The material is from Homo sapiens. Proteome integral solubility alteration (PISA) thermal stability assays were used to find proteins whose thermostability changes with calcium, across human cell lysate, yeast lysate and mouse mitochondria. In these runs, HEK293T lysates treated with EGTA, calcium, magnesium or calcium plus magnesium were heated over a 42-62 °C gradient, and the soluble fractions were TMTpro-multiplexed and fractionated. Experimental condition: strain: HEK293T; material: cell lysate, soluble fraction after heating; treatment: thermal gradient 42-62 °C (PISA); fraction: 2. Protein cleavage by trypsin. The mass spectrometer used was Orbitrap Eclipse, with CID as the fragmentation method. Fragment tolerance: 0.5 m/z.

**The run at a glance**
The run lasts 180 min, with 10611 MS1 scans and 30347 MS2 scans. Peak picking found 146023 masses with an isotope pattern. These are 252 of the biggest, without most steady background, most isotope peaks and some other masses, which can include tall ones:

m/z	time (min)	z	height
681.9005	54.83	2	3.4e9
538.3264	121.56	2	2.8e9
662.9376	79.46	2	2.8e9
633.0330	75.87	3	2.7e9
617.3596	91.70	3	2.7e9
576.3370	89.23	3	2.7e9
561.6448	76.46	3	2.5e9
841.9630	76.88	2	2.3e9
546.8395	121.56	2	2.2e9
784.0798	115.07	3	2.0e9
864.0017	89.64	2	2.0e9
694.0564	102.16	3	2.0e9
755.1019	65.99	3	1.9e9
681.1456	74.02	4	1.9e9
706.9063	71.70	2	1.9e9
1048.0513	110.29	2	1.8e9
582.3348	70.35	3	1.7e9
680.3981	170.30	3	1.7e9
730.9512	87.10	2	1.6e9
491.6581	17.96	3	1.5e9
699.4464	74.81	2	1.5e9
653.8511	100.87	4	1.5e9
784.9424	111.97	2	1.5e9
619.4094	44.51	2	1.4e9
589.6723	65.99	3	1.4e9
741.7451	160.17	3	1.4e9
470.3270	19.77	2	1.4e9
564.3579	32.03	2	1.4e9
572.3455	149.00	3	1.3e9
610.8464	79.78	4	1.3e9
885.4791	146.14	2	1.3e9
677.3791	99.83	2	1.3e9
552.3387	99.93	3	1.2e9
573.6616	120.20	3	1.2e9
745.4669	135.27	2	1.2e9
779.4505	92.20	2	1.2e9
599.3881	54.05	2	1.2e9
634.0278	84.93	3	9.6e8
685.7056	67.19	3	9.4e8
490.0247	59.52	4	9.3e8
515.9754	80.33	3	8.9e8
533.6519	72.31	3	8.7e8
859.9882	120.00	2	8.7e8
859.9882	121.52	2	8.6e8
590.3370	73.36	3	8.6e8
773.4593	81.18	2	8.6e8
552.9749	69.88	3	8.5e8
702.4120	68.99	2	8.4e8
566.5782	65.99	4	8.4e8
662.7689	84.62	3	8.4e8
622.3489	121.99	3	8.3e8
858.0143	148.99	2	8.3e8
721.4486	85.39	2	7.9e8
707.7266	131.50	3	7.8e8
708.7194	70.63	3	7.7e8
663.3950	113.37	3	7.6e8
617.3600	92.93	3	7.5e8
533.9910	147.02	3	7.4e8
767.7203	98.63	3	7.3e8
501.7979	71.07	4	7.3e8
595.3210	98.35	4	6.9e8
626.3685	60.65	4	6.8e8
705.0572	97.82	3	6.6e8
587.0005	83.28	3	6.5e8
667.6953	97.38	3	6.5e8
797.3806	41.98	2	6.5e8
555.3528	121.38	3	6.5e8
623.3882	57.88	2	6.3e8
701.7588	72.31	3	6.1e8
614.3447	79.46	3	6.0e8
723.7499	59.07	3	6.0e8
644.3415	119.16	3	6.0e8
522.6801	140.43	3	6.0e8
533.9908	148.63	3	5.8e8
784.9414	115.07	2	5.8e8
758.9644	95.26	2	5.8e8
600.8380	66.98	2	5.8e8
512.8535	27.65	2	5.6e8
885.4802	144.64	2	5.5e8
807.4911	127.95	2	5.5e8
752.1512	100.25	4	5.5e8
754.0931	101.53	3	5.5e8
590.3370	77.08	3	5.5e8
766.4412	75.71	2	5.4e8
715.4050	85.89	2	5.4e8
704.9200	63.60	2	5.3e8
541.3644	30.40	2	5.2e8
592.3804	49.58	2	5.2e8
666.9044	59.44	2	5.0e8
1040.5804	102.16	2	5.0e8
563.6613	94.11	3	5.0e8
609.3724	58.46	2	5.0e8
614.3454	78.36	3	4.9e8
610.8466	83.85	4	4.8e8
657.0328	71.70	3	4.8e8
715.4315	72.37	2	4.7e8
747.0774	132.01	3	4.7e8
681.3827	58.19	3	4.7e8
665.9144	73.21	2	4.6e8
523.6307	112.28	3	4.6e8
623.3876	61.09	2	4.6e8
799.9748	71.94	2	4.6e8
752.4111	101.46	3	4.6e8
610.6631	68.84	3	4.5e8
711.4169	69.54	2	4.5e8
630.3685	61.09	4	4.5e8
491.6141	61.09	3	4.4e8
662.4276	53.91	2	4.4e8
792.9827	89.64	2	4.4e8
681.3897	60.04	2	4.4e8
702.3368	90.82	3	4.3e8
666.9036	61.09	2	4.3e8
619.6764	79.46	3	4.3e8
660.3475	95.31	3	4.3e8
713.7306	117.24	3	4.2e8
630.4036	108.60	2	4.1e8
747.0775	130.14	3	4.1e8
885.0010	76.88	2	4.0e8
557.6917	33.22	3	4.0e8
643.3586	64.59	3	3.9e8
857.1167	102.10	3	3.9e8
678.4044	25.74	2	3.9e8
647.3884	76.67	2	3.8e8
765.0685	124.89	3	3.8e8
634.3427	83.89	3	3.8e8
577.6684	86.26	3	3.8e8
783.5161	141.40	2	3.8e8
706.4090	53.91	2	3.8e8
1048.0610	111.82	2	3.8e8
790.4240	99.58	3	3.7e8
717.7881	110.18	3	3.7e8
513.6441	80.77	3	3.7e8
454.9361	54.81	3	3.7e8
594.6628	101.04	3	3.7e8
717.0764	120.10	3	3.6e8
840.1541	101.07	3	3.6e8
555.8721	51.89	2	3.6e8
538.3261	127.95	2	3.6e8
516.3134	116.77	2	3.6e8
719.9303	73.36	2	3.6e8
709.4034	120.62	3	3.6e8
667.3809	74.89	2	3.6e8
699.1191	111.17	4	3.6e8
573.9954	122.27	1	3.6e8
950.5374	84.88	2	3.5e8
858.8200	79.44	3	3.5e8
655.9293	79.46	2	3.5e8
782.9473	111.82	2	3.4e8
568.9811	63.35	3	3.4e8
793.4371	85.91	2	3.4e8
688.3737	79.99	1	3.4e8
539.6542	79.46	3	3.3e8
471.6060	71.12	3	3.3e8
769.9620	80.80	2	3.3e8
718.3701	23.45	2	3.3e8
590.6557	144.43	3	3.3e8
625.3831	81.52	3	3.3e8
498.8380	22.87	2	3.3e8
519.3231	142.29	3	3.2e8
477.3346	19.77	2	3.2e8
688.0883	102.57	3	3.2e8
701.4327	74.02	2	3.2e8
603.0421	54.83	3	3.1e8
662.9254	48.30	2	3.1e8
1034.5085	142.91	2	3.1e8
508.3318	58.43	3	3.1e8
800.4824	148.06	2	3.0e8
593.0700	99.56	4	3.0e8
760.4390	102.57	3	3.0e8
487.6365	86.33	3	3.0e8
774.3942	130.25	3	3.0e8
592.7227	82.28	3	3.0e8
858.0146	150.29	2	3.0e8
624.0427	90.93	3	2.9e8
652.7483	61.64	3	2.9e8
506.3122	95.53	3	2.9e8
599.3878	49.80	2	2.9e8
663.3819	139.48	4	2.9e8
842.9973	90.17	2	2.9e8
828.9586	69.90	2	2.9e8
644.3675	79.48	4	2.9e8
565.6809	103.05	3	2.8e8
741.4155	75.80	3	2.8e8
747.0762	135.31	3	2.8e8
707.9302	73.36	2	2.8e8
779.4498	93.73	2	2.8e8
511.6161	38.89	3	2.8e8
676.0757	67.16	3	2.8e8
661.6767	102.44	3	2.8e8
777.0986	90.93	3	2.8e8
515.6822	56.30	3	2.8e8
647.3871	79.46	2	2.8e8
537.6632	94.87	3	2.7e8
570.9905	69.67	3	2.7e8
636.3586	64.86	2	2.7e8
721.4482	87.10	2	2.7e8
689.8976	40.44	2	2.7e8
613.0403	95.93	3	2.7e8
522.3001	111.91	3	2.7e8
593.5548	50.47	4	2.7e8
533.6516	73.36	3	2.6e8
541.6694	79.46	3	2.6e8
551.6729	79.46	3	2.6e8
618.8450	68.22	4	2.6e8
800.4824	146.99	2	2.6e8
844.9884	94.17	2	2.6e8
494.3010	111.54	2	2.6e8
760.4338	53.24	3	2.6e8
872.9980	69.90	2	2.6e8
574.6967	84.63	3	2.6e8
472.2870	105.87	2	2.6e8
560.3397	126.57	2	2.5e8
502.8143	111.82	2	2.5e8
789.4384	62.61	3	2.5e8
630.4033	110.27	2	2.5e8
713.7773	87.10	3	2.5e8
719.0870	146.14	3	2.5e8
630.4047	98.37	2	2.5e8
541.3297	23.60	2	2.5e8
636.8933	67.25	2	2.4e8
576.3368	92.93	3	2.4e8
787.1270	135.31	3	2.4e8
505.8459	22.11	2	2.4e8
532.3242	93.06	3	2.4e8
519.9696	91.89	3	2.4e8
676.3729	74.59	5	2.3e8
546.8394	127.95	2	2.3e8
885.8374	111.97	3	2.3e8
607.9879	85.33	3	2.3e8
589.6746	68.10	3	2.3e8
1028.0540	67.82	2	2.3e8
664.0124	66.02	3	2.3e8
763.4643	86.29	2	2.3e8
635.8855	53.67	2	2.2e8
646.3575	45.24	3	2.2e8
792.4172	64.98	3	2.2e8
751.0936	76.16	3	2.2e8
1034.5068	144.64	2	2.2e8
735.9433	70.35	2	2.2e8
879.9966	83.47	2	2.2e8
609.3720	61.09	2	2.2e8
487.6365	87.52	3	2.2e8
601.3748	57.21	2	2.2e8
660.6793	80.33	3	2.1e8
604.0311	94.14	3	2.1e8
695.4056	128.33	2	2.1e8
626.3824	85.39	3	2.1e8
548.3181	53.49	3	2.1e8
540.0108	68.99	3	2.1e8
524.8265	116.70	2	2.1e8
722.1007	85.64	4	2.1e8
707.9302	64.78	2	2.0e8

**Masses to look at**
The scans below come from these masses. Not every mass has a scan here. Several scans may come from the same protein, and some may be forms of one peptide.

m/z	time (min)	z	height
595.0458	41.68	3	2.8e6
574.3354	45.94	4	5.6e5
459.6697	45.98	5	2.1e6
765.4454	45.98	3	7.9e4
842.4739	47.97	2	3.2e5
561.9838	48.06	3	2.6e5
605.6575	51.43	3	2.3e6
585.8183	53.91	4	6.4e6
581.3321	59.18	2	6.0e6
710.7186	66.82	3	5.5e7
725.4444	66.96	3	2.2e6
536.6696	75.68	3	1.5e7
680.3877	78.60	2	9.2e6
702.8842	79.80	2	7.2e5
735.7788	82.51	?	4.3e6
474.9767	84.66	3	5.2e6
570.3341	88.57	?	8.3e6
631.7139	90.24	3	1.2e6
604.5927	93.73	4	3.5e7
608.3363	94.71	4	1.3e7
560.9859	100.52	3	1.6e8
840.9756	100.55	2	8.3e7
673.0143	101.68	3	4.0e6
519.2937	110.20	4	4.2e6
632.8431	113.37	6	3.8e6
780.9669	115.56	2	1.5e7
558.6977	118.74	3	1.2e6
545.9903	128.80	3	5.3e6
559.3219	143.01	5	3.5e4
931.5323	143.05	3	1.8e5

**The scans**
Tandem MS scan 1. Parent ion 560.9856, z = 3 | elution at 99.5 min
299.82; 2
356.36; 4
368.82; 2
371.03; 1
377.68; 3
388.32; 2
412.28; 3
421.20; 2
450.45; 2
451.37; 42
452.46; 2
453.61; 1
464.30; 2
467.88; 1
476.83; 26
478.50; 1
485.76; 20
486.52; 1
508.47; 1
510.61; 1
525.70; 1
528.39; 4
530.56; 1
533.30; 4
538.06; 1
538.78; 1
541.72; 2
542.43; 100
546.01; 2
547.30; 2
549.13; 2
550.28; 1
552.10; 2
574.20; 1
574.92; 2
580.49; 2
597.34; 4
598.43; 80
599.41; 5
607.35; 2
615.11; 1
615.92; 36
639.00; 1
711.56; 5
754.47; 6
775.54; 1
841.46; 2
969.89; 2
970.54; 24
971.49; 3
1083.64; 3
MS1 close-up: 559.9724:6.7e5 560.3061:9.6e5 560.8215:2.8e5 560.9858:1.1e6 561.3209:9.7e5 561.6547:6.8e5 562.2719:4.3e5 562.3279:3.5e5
Suggested sequence: [TMTpro]-NSTFSEIFK[TMTpro] (99%)
From: Transketolase (TKT, P29401)
Peak annotations: 542.43 -> b(7)^2, 598.43 -> y(2), 451.37 -> y(1), 615.92 -> b(8)^2, 476.83 -> b(6)-18^2, 970.54 -> b(6), 485.76 -> b(6)^2, 754.47 -> b(4), 599.41 -> y(2) M+1, 711.56 -> y(3), 533.30 -> b(7)-18^2, 356.36 -> y(3)^2, 971.49 -> b(6) M+1, 377.68 -> b(4)^2, 1083.64 -> b(7), 580.49 -> y(2)-18, 607.35 -> b(3), 452.46 -> y(1) M+1, 299.82 -> y(2)^2, 464.30 -> y(5)^2, 841.46 -> b(5)

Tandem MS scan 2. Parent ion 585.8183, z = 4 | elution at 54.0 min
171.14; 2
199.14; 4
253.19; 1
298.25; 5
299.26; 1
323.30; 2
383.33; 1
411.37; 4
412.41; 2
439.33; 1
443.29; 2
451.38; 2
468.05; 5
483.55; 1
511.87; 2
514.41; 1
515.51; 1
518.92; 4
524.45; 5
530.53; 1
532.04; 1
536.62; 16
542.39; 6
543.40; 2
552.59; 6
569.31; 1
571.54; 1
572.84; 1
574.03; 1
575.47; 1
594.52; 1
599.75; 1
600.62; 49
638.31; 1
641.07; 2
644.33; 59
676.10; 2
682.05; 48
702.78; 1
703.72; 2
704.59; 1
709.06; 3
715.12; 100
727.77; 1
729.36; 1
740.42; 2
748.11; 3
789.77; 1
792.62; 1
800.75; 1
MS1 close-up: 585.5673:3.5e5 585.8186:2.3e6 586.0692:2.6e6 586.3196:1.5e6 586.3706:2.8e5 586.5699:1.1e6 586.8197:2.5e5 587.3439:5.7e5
Suggested sequence: [TMTpro]-VVVLMGSTSDLGHC[Carbamidomethyl]EK[TMTpro] (98%)
From: Bifunctional phosphoribosylaminoimidazole carboxylase/phosphoribosylaminoimidazole succinocarboxamide synthetase (PAICS, P22234)
Peak annotations: 536.62 -> y(12)-18^3, 468.05 -> y(5)^2, 524.45 -> y(6)^2, 748.11 -> y(11)^2, 451.38 -> y(1), 740.42 -> y(3)

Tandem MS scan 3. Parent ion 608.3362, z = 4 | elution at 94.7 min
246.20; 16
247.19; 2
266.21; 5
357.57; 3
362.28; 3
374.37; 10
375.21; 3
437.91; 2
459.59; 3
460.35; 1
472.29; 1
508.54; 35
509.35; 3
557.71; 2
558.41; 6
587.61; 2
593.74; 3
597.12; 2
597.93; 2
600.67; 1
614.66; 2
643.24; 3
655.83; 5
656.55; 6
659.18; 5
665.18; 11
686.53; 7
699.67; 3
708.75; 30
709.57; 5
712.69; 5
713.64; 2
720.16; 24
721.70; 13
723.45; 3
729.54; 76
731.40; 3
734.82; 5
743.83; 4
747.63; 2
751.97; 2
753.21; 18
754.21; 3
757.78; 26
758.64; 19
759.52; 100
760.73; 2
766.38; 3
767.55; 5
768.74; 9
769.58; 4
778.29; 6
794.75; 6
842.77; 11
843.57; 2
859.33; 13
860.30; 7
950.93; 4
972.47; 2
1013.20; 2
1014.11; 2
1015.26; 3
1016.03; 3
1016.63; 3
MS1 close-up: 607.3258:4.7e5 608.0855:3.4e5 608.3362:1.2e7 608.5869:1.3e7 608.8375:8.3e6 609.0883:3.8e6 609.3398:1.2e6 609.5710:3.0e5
Suggested sequence: [TMTpro]-GPVREGDVLTLLESEREAR (99%)
From: Small ribosomal subunit protein eS28 (RPS28, P62857)
Peak annotations: 729.54 -> b(17)^3, 508.54 -> b(7)^2, 708.75 -> y(12)^2, 246.20 -> y(2), 721.70 -> b(11)^2, 859.33 -> y(15)^2 or y(7)-17, 665.18 -> b(10)^2, 842.77 -> b(13)^2, 374.37 -> y(6)^2, 558.41 -> b(3), 362.28 -> b(1)

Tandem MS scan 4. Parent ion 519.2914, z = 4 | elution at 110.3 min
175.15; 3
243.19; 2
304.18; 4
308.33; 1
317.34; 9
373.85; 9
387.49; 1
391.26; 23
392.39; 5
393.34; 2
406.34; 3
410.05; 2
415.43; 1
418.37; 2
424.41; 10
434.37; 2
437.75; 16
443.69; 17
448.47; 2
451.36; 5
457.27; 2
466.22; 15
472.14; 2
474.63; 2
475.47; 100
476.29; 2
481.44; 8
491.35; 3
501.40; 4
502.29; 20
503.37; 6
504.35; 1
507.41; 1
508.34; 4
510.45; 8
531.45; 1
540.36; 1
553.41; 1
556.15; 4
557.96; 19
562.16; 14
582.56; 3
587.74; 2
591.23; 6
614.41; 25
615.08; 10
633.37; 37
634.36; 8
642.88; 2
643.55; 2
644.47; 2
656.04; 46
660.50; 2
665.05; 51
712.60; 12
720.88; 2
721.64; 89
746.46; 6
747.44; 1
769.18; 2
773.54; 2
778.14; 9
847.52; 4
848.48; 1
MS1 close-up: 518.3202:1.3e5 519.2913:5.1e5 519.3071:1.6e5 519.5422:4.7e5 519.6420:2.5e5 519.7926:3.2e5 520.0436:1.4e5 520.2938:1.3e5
Against scan 3, this peptide measures about 356.18 Da lighter. Recurring here: scan 3's b(7)^2, b(10)^2 and b(11)^2.
Suggested sequence: [TMTpro]-GPVREGDVLTLLESER (99%)
From: Small ribosomal subunit protein eS28 (RPS28, P62857)
Peak annotations: 721.64 -> b(11)^2, 665.05 -> b(10)^2, 656.04 -> b(10)-18^2, 633.37 -> y(5), 614.41 -> b(9)^2, 391.26 -> y(3), 502.29 -> y(4)-18, 557.96 -> b(8)^2, 712.60 -> b(11)-18^2, 424.41 -> y(7)^2, 317.34 -> y(5)^2, 778.14 -> b(12)^2, 373.85 -> y(6)^2, 634.36 -> y(5) M+1, 746.46 -> y(6), 503.37 -> y(4)-18 M+1, 392.39 -> y(3) M+1, 508.34 -> b(7)^2, 304.18 -> y(2), 847.52 -> y(7), 175.15 -> y(1), 769.18 -> b(12)-18^2, 848.48 -> y(7) M+1, 747.44 -> y(6) M+1

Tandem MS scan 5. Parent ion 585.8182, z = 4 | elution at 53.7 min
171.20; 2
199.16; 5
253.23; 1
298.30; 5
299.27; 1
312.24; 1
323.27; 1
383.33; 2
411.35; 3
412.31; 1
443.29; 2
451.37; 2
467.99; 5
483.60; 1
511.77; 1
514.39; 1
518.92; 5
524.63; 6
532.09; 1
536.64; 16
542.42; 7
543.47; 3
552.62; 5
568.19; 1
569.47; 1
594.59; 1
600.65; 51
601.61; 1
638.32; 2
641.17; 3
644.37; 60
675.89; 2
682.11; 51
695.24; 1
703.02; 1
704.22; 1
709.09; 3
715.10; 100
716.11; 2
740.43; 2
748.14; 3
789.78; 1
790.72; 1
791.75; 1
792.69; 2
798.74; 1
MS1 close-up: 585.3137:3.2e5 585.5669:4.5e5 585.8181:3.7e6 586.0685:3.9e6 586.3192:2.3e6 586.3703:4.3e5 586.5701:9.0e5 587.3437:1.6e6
Suggested sequence: [TMTpro]-VVVLMGSTSDLGHC[Carbamidomethyl]EK[TMTpro] (90%)
From: Bifunctional phosphoribosylaminoimidazole carboxylase/phosphoribosylaminoimidazole succinocarboxamide synthetase (PAICS, P22234)
Peak annotations: 536.64 -> y(12)-18^3, 467.99 -> y(5)^2, 748.14 -> y(11)^2, 638.32 -> b(10)-18^2

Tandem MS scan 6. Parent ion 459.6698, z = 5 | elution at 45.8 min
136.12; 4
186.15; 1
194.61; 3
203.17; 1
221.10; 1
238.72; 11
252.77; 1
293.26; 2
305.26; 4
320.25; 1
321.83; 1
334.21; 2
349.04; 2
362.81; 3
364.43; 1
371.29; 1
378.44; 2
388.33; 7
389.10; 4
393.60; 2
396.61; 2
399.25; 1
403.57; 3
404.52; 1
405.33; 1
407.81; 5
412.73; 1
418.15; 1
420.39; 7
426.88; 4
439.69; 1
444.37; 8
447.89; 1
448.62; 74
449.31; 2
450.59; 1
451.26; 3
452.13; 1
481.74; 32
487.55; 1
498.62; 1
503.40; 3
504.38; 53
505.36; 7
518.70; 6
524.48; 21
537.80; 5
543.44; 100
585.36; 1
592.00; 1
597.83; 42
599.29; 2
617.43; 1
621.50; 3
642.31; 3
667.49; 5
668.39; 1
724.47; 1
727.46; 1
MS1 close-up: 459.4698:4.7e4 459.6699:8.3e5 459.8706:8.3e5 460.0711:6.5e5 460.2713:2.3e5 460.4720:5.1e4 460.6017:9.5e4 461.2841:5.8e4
Suggested sequence: K[TMTpro]AYGQALAK[TMTpro]LGHASDR (90%)
From: Transketolase (TKT, P29401)
Peak annotations: 543.44 -> y(13)^3, 504.38 -> b(2), 597.83 -> y(14)^3, 481.74 -> y(11)^3, 524.48 -> y(12)^3, 505.36 -> b(2) M+1, 667.49 -> b(3), 136.12 -> imm Y, 426.88 -> b(5)^2, 642.31 -> y(6), 362.81 -> b(4)^2, 334.21 -> b(3)^2, 378.44 -> y(7)^2, 668.39 -> b(3) M+1

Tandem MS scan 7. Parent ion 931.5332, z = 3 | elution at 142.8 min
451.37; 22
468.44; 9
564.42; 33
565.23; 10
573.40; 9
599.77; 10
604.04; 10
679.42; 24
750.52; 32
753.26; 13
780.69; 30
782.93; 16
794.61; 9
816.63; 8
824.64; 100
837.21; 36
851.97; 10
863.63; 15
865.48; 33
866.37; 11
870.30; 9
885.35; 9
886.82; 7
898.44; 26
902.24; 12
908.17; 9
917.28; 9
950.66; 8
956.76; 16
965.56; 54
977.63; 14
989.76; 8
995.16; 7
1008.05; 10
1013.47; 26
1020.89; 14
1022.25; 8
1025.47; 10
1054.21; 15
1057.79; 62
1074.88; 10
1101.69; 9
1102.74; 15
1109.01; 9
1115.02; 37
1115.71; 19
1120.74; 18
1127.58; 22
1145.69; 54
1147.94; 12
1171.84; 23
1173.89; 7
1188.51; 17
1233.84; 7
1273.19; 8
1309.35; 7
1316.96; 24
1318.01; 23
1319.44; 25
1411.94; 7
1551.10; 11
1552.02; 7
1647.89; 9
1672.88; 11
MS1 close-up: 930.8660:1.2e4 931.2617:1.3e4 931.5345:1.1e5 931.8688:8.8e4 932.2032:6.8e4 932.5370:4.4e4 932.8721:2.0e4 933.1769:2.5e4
Suggested sequence: [TMTpro]-YREPPPTPPGYLGISLADLK[TMTpro] (99%)
From: Rap guanine nucleotide exchange factor 6 (RAPGEF6, Q8TEU7)
Peak annotations: 824.64 -> y(13)^2, 1057.79 -> b(17)^2, 1145.69 -> b(7), 965.56 -> b(15)^2, 1115.02 -> b(18)^2, 837.21 -> b(12)^2, 865.48 -> b(13)^2, 564.42 -> y(2), 750.52 -> y(4), 780.69 -> b(11)^2, 679.42 -> y(3), 1171.84 -> b(19)^2, 451.37 -> y(1), 1127.58 -> b(7)-18, 1120.74 -> y(8), 956.76 -> b(15)-18^2, 863.63 -> y(5), 1102.74 -> y(8)-18, 1020.89 -> y(17)^2, 1672.88 -> b(12), 1551.10 -> y(12), 565.23 -> y(2) M+1, 573.40 -> b(7)^2, 468.44 -> b(1), 1647.89 -> y(13), 950.66 -> y(6), 1022.25 -> b(16)^2, 1552.02 -> y(12) M+1, 1233.84 -> y(9)

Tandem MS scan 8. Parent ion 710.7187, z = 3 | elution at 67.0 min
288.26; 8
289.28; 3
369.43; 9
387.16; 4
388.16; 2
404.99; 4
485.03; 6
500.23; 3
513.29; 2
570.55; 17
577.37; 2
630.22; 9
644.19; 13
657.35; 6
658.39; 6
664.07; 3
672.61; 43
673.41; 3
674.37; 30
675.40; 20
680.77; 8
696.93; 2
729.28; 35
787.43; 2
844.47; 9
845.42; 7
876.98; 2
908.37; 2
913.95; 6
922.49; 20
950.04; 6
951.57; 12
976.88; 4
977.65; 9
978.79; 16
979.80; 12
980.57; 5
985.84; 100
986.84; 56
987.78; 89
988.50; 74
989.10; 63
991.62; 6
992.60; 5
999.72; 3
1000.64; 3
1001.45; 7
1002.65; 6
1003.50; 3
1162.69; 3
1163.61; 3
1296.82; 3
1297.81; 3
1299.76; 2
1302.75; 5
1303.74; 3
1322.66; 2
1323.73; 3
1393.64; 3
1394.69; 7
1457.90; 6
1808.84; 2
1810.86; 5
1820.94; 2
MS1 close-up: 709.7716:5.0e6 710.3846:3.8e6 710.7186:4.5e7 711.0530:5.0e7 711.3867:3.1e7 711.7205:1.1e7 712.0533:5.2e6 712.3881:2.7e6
Suggested sequence: [TMTpro]-K[TMTpro]AC[Carbamidomethyl]GNFGIPC[Carbamidomethyl]ELR (99%)
From: Bifunctional phosphoribosylaminoimidazole carboxylase/phosphoribosylaminoimidazole succinocarboxamide synthetase (PAICS, P22234)
Peak annotations: 672.61 -> b(7)^2, 729.28 -> b(8)^2, 674.37 -> y(5), 570.55 -> b(5)^2, 978.79 -> b(12)^2, 644.19 -> b(6)^2, 951.57 -> b(3)-17, 844.47 -> y(7), 369.43 -> b(1)^2, 288.26 -> y(2), 485.03 -> b(3)^2, 991.62 -> y(8), 657.35 -> y(5)-17, 992.60 -> y(8) M+1, 404.99 -> b(2)^2, 1162.69 -> y(10), 1393.64 -> y(12), 787.43 -> y(6), 1322.66 -> y(11), 577.37 -> y(4)

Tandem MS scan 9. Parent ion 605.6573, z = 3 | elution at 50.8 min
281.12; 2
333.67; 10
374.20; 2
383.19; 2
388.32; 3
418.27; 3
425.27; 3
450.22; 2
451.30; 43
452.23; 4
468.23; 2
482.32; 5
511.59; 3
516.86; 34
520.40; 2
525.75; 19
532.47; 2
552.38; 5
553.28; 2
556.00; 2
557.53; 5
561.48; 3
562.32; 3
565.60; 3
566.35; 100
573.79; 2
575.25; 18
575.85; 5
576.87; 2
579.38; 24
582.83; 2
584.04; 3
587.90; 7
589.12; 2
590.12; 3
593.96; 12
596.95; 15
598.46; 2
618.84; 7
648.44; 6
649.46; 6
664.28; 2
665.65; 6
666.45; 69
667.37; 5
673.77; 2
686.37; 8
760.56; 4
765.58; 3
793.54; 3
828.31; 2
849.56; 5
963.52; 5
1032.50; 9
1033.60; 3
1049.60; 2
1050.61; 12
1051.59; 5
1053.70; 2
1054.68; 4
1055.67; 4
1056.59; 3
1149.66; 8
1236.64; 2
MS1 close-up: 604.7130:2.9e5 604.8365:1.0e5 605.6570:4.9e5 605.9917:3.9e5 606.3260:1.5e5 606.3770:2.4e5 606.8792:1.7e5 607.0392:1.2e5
Suggested sequence: [TMTpro]-YSMYNSVSQK[TMTpro] (99%)
From: Cap-specific mRNA (nucleoside-2'-O-)-methyltransferase 1 (CMTR1, Q8N1G2)
Peak annotations: 566.35 -> b(7)-18^2, 666.45 -> y(3), 451.30 -> y(1), 516.86 -> b(6)-18^2, 579.38 -> y(2), 525.75 -> b(6)^2, 575.25 -> b(7)^2, 1050.61 -> b(6), 333.67 -> y(3)^2, 1032.50 -> b(6)-18, 1149.66 -> b(7), 686.37 -> b(3), 618.84 -> b(8)^2, 648.44 -> y(3)-18, 482.32 -> b(5)^2, 1051.59 -> b(6) M+1, 849.56 -> b(4), 667.37 -> y(3) M+1, 963.52 -> b(5), 452.23 -> y(1) M+1, 561.48 -> y(2)-18, 765.58 -> y(4), 565.60 -> y(7)^2, 1033.60 -> b(6)-18 M+1, 468.23 -> b(1), 1236.64 -> b(8)

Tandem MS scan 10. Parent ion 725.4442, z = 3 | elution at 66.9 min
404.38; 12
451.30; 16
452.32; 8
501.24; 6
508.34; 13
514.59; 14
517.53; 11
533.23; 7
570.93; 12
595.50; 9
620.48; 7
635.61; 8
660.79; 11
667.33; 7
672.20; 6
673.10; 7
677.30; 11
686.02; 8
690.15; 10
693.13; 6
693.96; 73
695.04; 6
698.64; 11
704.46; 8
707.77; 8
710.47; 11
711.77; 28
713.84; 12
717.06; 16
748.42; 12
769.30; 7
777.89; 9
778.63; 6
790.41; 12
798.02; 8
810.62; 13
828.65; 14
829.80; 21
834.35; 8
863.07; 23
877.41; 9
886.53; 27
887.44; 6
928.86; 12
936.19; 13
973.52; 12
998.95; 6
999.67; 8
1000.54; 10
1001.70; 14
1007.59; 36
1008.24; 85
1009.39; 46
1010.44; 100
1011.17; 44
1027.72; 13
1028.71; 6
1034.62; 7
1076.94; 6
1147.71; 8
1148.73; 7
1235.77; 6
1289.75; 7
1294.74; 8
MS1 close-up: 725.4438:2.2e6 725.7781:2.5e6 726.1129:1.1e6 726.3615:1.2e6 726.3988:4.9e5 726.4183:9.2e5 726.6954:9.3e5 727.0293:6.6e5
Suggested sequence: [TMTpro]-VLGTTEEISGK[TMTpro]K[TMTpro] (95%)
From: Rap guanine nucleotide exchange factor 6 (RAPGEF6, Q8TEU7)
Peak annotations: 829.80 -> y(10)^2, 451.30 -> y(1), 514.59 -> y(4)^2, 1027.72 -> y(4), 404.38 -> b(1), 570.93 -> y(5)^2, 517.53 -> b(2), 1147.71 -> b(8), 635.61 -> y(6)^2, 1034.62 -> b(7), 1148.73 -> b(8) M+1, 1028.71 -> y(4) M+1

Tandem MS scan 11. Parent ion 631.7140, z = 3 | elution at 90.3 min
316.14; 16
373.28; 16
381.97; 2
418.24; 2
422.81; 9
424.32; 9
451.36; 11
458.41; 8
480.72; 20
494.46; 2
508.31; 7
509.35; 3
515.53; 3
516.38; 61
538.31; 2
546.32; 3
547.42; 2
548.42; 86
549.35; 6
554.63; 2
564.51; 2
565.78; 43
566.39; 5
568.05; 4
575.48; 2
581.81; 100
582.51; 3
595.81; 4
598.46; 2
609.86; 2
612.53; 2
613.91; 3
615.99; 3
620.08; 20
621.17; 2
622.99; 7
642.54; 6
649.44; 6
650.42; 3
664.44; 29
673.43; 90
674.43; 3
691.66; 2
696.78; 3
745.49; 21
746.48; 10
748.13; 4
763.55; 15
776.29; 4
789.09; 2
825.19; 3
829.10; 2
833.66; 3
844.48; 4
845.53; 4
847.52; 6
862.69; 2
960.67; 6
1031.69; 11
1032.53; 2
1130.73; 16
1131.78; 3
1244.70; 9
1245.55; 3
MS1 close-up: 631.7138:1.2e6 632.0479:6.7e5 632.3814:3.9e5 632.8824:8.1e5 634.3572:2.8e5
Suggested sequence: [TMTpro]-TINDVLAVNTPK[TMTpro] (99%)
From: Ubiquitin domain-containing protein UBFD1 (UBFD1, O14562)
Peak annotations: 673.43 -> b(10)^2, 548.42 -> y(2), 516.38 -> b(7)^2, 565.78 -> b(8)^2, 664.44 -> b(10)-18^2, 745.49 -> y(4)-18, 480.72 -> b(6)^2, 1130.73 -> b(8), 763.55 -> y(4), 451.36 -> y(1), 1031.69 -> b(7), 424.32 -> b(5)^2, 1244.70 -> b(9), 458.41 -> y(6)-18^2, 549.35 -> y(2) M+1, 847.52 -> b(5), 960.67 -> b(6), 649.44 -> y(3), 845.53 -> y(5)-17, 613.91 -> b(9)-18^2, 1245.55 -> b(9) M+1, 1131.78 -> b(8) M+1, 650.42 -> y(3) M+1, 862.69 -> y(5), 1032.53 -> b(7) M+1

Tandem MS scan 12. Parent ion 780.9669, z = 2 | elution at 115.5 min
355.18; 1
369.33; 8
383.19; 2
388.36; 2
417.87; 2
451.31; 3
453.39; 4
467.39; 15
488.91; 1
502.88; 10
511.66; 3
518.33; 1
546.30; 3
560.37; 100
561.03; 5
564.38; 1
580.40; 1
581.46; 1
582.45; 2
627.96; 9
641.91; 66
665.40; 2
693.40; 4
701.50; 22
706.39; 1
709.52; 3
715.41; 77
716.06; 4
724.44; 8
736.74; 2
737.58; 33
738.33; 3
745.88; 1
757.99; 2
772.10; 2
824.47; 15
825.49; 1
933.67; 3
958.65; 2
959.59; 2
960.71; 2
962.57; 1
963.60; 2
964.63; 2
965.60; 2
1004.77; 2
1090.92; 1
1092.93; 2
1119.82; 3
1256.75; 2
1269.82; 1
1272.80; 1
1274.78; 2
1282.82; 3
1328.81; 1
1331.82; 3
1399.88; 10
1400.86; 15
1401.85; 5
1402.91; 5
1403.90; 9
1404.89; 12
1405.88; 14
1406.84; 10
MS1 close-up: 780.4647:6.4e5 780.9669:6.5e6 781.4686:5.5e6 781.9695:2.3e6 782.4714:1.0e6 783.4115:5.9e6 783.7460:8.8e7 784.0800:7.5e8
Suggested sequence: [TMTpro]-K[TMTpro]PVADYFL (95%)
From: Serine/threonine-protein phosphatase 4 catalytic subunit (PPP4C, P60510)
Peak annotations: 560.37 -> b(5)^2, 715.41 -> b(7)^2, 641.91 -> b(6)^2, 737.58 -> b(1), 824.47 -> y(7), 502.88 -> b(4)^2, 933.67 -> b(3), 1119.82 -> b(5), 1282.82 -> b(6), 825.49 -> y(7) M+1

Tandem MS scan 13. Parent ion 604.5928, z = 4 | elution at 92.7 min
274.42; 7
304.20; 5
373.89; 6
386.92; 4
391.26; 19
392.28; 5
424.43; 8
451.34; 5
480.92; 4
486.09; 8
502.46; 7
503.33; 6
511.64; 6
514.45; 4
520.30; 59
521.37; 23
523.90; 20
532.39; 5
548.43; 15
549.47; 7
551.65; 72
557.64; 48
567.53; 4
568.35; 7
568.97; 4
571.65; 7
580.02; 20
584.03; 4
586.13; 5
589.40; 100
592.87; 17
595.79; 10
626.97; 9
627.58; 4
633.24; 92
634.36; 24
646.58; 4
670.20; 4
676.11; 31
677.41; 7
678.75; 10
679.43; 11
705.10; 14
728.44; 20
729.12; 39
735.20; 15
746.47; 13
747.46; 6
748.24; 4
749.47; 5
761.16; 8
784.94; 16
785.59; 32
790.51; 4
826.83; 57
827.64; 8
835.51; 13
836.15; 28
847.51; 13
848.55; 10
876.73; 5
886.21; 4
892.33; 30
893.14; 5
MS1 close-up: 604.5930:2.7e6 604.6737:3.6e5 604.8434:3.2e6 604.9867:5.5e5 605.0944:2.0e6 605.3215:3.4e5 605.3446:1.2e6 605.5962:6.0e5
Compared with scan 4, this peptide measures about 341.21 Da heavier. Shared peaks include scan 4's y(2), y(3), y(5), y(6), y(7) and y(7)^2. Shifted by that mass, divided by the ion's charge: that scan's b(9)^2 to 784.94 (b(12)^2 here), b(10)^2 to 835.51 (b(13)^2 here), b(11)^2 to 892.33 (b(14)^2 here).
Suggested sequence: NVK[TMTpro]GPVREGDVLTLLESER (99%)
From: Small ribosomal subunit protein eS28 (RPS28, P62857)
Peak annotations: 633.24 -> y(5), 520.30 -> y(4), 557.64 -> b(13)^3, 676.11 -> b(16)^3, 892.33 -> b(14)^2, 634.36 -> y(5) M+1, 521.37 -> y(4) M+1, 523.90 -> b(12)^3, 728.44 -> b(11)^2 or y(6)-18, 391.26 -> y(3), 592.87 -> b(8)^2, 784.94 -> b(12)^2, 705.10 -> b(17)^3, 835.51 -> b(13)^2, 847.51 -> y(7), 746.47 -> y(6), 424.43 -> y(7)^2, 747.46 -> y(6) M+1, 392.28 -> y(3) M+1, 304.20 -> y(2), 646.58 -> b(3)

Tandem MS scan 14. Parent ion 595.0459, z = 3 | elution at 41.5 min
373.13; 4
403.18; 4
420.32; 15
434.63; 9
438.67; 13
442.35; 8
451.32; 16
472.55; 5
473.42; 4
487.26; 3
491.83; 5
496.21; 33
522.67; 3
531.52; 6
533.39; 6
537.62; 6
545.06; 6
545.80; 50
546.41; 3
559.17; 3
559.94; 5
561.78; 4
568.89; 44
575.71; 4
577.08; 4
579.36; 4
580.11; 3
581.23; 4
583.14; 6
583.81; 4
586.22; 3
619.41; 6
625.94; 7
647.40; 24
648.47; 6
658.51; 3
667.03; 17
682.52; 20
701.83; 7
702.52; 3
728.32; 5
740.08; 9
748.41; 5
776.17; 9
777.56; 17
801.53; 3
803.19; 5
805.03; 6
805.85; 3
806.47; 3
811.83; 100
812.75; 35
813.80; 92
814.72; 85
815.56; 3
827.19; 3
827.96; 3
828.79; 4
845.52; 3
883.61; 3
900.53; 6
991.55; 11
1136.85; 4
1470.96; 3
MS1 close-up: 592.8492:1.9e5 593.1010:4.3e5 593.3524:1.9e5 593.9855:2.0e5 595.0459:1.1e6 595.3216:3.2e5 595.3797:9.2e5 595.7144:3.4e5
Suggested sequence: [TMTpro]-DLNPGVK[TMTpro]K[TMTpro] (99%)
From: LIM and cysteine-rich domains protein 1 (LMCD1, Q9NZU5)
Peak annotations: 568.89 -> y(5)^2, 647.40 -> b(3), 682.52 -> y(7)^2, 667.03 -> b(7)^2, 451.32 -> y(1), 420.32 -> b(1), 625.94 -> y(6)^2, 619.41 -> a(3), 533.39 -> b(2), 648.47 -> b(3) M+1, 900.53 -> b(6), 1136.85 -> y(5), 883.61 -> y(2), 801.53 -> b(5)

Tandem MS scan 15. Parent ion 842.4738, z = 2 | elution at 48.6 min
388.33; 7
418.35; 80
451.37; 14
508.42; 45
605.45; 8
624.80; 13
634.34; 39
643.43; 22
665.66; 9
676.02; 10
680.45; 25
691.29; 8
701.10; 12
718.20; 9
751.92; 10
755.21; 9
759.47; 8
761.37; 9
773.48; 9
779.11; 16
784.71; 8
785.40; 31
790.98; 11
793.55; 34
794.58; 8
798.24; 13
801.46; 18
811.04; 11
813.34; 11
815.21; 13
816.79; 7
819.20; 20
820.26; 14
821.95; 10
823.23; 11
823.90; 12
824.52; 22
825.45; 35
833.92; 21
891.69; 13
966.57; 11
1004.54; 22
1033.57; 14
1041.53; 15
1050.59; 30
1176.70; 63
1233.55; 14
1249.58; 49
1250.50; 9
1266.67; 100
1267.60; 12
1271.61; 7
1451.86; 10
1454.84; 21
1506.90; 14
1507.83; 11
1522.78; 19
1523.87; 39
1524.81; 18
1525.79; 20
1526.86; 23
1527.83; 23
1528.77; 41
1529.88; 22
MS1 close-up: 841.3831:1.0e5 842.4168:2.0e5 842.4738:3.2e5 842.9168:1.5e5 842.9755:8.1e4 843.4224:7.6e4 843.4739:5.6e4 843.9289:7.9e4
Suggested sequence: [TMTpro]-LTDQEIGDGK[TMTpro] (99%)
From: Brefeldin A-inhibited guanine nucleotide-exchange protein 2 (ARFGEF2, Q9Y6D5)
Peak annotations: 1266.67 -> y(9), 418.35 -> b(1), 1176.70 -> b(8), 508.42 -> y(2), 634.34 -> b(3), 793.55 -> y(5), 1050.59 -> y(7), 680.45 -> y(4), 1004.54 -> b(6), 451.37 -> y(1), 1233.55 -> b(9), 1033.57 -> y(7)-17, 1267.60 -> y(9) M+1, 794.58 -> y(5) M+1, 605.45 -> y(3)-18, 388.33 -> y(5)-18^2

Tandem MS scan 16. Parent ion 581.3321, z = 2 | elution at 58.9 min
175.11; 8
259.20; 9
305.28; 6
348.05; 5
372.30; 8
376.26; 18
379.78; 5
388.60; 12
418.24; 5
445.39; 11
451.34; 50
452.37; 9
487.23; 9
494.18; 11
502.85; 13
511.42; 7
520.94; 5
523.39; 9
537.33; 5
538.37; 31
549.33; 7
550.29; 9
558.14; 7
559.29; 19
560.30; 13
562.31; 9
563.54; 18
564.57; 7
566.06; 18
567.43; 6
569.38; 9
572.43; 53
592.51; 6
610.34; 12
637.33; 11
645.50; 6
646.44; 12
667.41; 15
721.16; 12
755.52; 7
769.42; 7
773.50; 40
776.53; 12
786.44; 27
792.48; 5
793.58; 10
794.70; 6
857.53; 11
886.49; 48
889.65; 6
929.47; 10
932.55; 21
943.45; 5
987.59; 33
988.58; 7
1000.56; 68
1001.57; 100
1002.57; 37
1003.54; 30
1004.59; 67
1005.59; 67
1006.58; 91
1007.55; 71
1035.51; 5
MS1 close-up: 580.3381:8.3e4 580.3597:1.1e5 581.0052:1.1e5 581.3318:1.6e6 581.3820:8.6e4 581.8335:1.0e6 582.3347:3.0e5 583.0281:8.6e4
Suggested sequence: [TMTpro]-AFSYLTR (99%)
From: EPM2A-interacting protein 1 (EPM2AIP1, Q7L775)
Peak annotations: 572.43 -> parent-18^2, 886.49 -> b(5), 773.50 -> b(4), 987.59 -> b(6), 786.44 -> y(6), 376.26 -> b(1), 610.34 -> b(3), 259.20 -> y(2)-17, 523.39 -> b(2), 372.30 -> y(3)-17, 175.11 -> y(1), 755.52 -> b(4)-18, 769.42 -> y(6)-17, 988.58 -> b(6) M+1

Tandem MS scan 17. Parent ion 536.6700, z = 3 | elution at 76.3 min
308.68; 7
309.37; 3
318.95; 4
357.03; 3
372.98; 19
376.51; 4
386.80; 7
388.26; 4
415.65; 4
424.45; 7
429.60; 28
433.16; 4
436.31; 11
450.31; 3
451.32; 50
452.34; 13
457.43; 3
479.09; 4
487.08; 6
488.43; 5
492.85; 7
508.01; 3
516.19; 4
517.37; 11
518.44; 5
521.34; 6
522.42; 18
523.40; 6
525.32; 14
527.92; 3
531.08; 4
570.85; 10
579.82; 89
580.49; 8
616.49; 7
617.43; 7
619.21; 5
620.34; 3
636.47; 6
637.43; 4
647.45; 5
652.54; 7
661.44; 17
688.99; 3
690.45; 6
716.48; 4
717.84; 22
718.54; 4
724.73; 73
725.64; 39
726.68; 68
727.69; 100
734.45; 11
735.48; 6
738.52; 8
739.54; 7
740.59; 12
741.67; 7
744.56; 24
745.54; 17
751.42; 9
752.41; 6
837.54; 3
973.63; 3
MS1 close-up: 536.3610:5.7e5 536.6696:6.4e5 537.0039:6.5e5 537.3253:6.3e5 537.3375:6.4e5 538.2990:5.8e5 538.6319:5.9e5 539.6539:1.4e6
Suggested sequence: [TMTpro]-LVVQIDNAK[TMTpro] (99%)
From: Keratin, type I cuticular Ha1 (KRT31, Q15323) (or a close relative), a common contaminant
Peak annotations: 579.82 -> b(8)^2, 451.32 -> y(1), 429.60 -> b(5)^2, 744.56 -> b(4), 372.98 -> b(4)^2, 522.42 -> y(2), 452.34 -> y(1) M+1, 517.37 -> b(2), 734.45 -> y(4)-17, 751.42 -> y(4), 616.49 -> b(3), 523.40 -> y(2) M+1, 636.47 -> y(3), 752.41 -> y(4) M+1, 735.48 -> y(4)-17 M+1

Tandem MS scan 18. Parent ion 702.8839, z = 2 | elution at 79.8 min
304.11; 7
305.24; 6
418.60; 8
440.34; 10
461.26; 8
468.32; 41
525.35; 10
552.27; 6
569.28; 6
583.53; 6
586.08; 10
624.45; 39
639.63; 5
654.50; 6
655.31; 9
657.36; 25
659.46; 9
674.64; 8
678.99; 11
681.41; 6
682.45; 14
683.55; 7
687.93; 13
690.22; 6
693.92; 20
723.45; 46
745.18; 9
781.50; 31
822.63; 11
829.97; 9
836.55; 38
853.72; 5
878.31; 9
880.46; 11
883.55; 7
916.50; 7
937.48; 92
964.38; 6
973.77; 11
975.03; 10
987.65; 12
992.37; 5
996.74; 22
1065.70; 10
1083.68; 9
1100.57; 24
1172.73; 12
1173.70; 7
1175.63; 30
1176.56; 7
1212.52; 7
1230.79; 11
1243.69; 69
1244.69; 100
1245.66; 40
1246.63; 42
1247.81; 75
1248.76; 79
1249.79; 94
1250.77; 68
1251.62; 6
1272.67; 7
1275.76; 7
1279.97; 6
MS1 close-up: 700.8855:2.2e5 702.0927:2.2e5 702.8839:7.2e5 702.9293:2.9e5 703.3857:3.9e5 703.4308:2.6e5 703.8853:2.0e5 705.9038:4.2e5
Suggested sequence: [TMTpro]-YGVVIC[Carbamidomethyl]SFR (99%)
From: Dedicator of cytokinesis protein 3 (DOCK3, Q8IZD9)
Peak annotations: 937.48 -> y(8), 723.45 -> b(4), 468.32 -> b(1), 624.45 -> b(3), 836.55 -> b(5), 781.50 -> y(6), 996.74 -> b(6), 693.92 -> parent-18^2, 682.45 -> y(5), 880.46 -> y(7), 1230.79 -> b(8), 525.35 -> b(2), 440.34 -> a(1), 1065.70 -> b(7)-18, 1083.68 -> b(7), 683.55 -> y(5) M+1, 569.28 -> y(4), 552.27 -> y(4)-17

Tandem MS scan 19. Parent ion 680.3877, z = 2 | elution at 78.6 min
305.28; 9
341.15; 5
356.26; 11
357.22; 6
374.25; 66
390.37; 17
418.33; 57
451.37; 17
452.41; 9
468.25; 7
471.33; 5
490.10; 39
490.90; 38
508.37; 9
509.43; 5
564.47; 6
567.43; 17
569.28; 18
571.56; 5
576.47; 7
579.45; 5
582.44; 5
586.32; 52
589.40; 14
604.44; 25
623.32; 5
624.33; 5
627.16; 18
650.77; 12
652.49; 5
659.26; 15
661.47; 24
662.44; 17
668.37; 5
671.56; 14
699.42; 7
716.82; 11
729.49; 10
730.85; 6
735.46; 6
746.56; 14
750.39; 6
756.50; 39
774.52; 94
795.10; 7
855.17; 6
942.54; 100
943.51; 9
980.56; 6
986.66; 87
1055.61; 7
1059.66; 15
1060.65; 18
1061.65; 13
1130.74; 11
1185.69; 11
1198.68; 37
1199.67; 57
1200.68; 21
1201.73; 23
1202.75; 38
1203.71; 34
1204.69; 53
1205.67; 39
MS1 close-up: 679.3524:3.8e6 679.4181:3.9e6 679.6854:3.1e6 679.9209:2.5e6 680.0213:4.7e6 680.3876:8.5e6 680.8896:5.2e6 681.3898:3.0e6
Suggested sequence: [TMTpro]-LWGIPDQAR (99%)
From: Cap-specific mRNA (nucleoside-2'-O-)-methyltransferase 1 (CMTR1, Q8N1G2)
Peak annotations: 942.54 -> y(8), 774.52 -> b(4), 986.66 -> b(6), 374.25 -> y(3), 418.33 -> b(1), 586.32 -> y(5), 756.50 -> y(7), 604.44 -> b(2), 661.47 -> b(3), 569.28 -> y(5)-17, 390.37 -> a(1), 671.56 -> parent-18^2, 746.56 -> a(4), 356.26 -> y(3)-18, 1185.69 -> b(8), 943.51 -> y(8) M+1, 699.42 -> y(6), 576.47 -> a(2), 471.33 -> y(4)-18

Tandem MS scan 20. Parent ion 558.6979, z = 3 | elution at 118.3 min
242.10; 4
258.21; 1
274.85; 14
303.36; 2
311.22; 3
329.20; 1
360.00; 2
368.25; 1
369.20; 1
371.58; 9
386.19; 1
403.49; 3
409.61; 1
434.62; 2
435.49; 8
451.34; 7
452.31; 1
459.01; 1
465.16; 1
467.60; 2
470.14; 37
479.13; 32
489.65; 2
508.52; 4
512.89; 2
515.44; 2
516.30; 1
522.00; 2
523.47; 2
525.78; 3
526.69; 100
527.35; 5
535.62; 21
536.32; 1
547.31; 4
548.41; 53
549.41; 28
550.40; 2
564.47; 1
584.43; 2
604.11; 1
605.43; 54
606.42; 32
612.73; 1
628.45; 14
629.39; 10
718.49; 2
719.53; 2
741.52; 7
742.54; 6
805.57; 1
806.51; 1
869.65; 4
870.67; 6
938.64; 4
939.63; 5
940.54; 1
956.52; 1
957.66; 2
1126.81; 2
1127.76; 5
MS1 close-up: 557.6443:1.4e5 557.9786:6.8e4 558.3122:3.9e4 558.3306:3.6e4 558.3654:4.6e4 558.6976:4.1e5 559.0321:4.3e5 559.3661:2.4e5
Suggested sequence: no peptide assigned

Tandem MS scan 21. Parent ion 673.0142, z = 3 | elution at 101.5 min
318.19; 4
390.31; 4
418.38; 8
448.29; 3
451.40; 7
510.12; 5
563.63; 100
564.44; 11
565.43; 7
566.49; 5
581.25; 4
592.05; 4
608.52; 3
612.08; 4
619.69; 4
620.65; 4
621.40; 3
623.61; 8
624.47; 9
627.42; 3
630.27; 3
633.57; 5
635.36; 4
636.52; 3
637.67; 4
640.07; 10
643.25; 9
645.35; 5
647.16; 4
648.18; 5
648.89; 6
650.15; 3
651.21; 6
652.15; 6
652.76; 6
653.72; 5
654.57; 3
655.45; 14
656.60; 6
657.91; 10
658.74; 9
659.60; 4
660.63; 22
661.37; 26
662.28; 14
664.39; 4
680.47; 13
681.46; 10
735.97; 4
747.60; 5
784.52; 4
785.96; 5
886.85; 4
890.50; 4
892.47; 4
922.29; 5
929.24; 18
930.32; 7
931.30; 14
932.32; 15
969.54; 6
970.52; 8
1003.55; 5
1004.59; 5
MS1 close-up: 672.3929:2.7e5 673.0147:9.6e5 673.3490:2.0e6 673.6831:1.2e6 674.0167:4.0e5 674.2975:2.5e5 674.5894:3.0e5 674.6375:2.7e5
Suggested sequence: [TMTpro]-IFDPDRYQMVIC[Carbamidomethyl]R (98%)
From: EPM2A-interacting protein 1 (EPM2AIP1, Q7L775)
Peak annotations: 563.63 -> y(8)^2, 661.37 -> y(5)-17 or b(8)-18^2, 680.47 -> b(3), 418.38 -> b(1), 969.54 -> y(7), 735.97 -> b(9)^2, 892.47 -> b(5), 448.29 -> y(3)

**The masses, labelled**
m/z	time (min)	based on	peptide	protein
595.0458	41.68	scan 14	[TMTpro]-DLNPGVK[TMTpro]K[TMTpro]	LMCD1
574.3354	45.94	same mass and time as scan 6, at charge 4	K[TMTpro]AYGQALAK[TMTpro]LGHASDR	TKT
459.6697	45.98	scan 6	K[TMTpro]AYGQALAK[TMTpro]LGHASDR	TKT
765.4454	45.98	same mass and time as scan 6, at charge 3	K[TMTpro]AYGQALAK[TMTpro]LGHASDR	TKT
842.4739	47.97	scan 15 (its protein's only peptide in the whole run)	[TMTpro]-LTDQEIGDGK[TMTpro]	ARFGEF2 (rests on one peptide)
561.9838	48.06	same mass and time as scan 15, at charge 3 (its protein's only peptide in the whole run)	[TMTpro]-LTDQEIGDGK[TMTpro]	ARFGEF2 (rests on one peptide)
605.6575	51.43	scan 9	[TMTpro]-YSMYNSVSQK[TMTpro]	CMTR1
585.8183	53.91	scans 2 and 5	[TMTpro]-VVVLMGSTSDLGHC[Carbamidomethyl]EK[TMTpro]	PAICS
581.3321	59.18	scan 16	[TMTpro]-AFSYLTR	EPM2AIP1
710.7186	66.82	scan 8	[TMTpro]-K[TMTpro]AC[Carbamidomethyl]GNFGIPC[Carbamidomethyl]ELR	PAICS
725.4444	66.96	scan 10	[TMTpro]-VLGTTEEISGK[TMTpro]K[TMTpro]	RAPGEF6
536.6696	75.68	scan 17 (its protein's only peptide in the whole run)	[TMTpro]-LVVQIDNAK[TMTpro]	KRT31 (or a close relative), a contaminant (rests on one peptide)
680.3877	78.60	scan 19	[TMTpro]-LWGIPDQAR	CMTR1
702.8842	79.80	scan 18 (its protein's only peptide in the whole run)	[TMTpro]-YGVVIC[Carbamidomethyl]SFR	DOCK3 (rests on one peptide)
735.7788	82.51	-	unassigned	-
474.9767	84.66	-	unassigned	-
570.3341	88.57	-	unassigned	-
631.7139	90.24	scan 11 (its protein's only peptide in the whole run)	[TMTpro]-TINDVLAVNTPK[TMTpro]	UBFD1 (rests on one peptide)
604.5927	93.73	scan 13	NVK[TMTpro]GPVREGDVLTLLESER	RPS28
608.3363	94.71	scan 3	[TMTpro]-GPVREGDVLTLLESEREAR	RPS28
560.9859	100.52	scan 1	[TMTpro]-NSTFSEIFK[TMTpro]	TKT
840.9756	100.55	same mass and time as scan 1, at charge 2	[TMTpro]-NSTFSEIFK[TMTpro]	TKT
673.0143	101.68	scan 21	[TMTpro]-IFDPDRYQMVIC[Carbamidomethyl]R	EPM2AIP1
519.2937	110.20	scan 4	[TMTpro]-GPVREGDVLTLLESER	RPS28
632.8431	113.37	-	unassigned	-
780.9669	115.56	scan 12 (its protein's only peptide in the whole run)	[TMTpro]-K[TMTpro]PVADYFL	PPP4C (rests on one peptide)
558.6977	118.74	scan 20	unassigned	-
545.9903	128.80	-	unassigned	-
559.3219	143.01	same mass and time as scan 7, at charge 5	[TMTpro]-YREPPPTPPGYLGISLADLK[TMTpro]	RAPGEF6
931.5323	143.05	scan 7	[TMTpro]-YREPPPTPPGYLGISLADLK[TMTpro]	RAPGEF6

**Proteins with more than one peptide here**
- Scans 1 and 6: 2 peptides of Transketolase (TKT, P29401). These scans cover residues 319-334 and 344-352 of its 623 residues.
- Scans 2, 5 and 8: 2 peptides of Bifunctional phosphoribosylaminoimidazole carboxylase/phosphoribosylaminoimidazole succinocarboxamide synthetase (PAICS, P22234). These scans cover residues 268-283 and 286-298 of its 425 residues.
- Scans 3, 4 and 13: 3 peptides of Small ribosomal subunit protein eS28 (RPS28, P62857). These scans cover residues 45-66 of its 69 residues.
- Scans 7 and 10: 2 peptides of Rap guanine nucleotide exchange factor 6 (RAPGEF6, Q8TEU7). These scans cover residues 1211-1222 and 1501-1520 of its 1601 residues.
- Scans 9 and 19: 2 peptides of Cap-specific mRNA (nucleoside-2'-O-)-methyltransferase 1 (CMTR1, Q8N1G2). These scans cover residues 84-93 and 538-546 of its 835 residues.
- Scans 16 and 21: 2 peptides of EPM2A-interacting protein 1 (EPM2AIP1, Q7L775). These scans cover residues 454-466 and 560-566 of its 607 residues.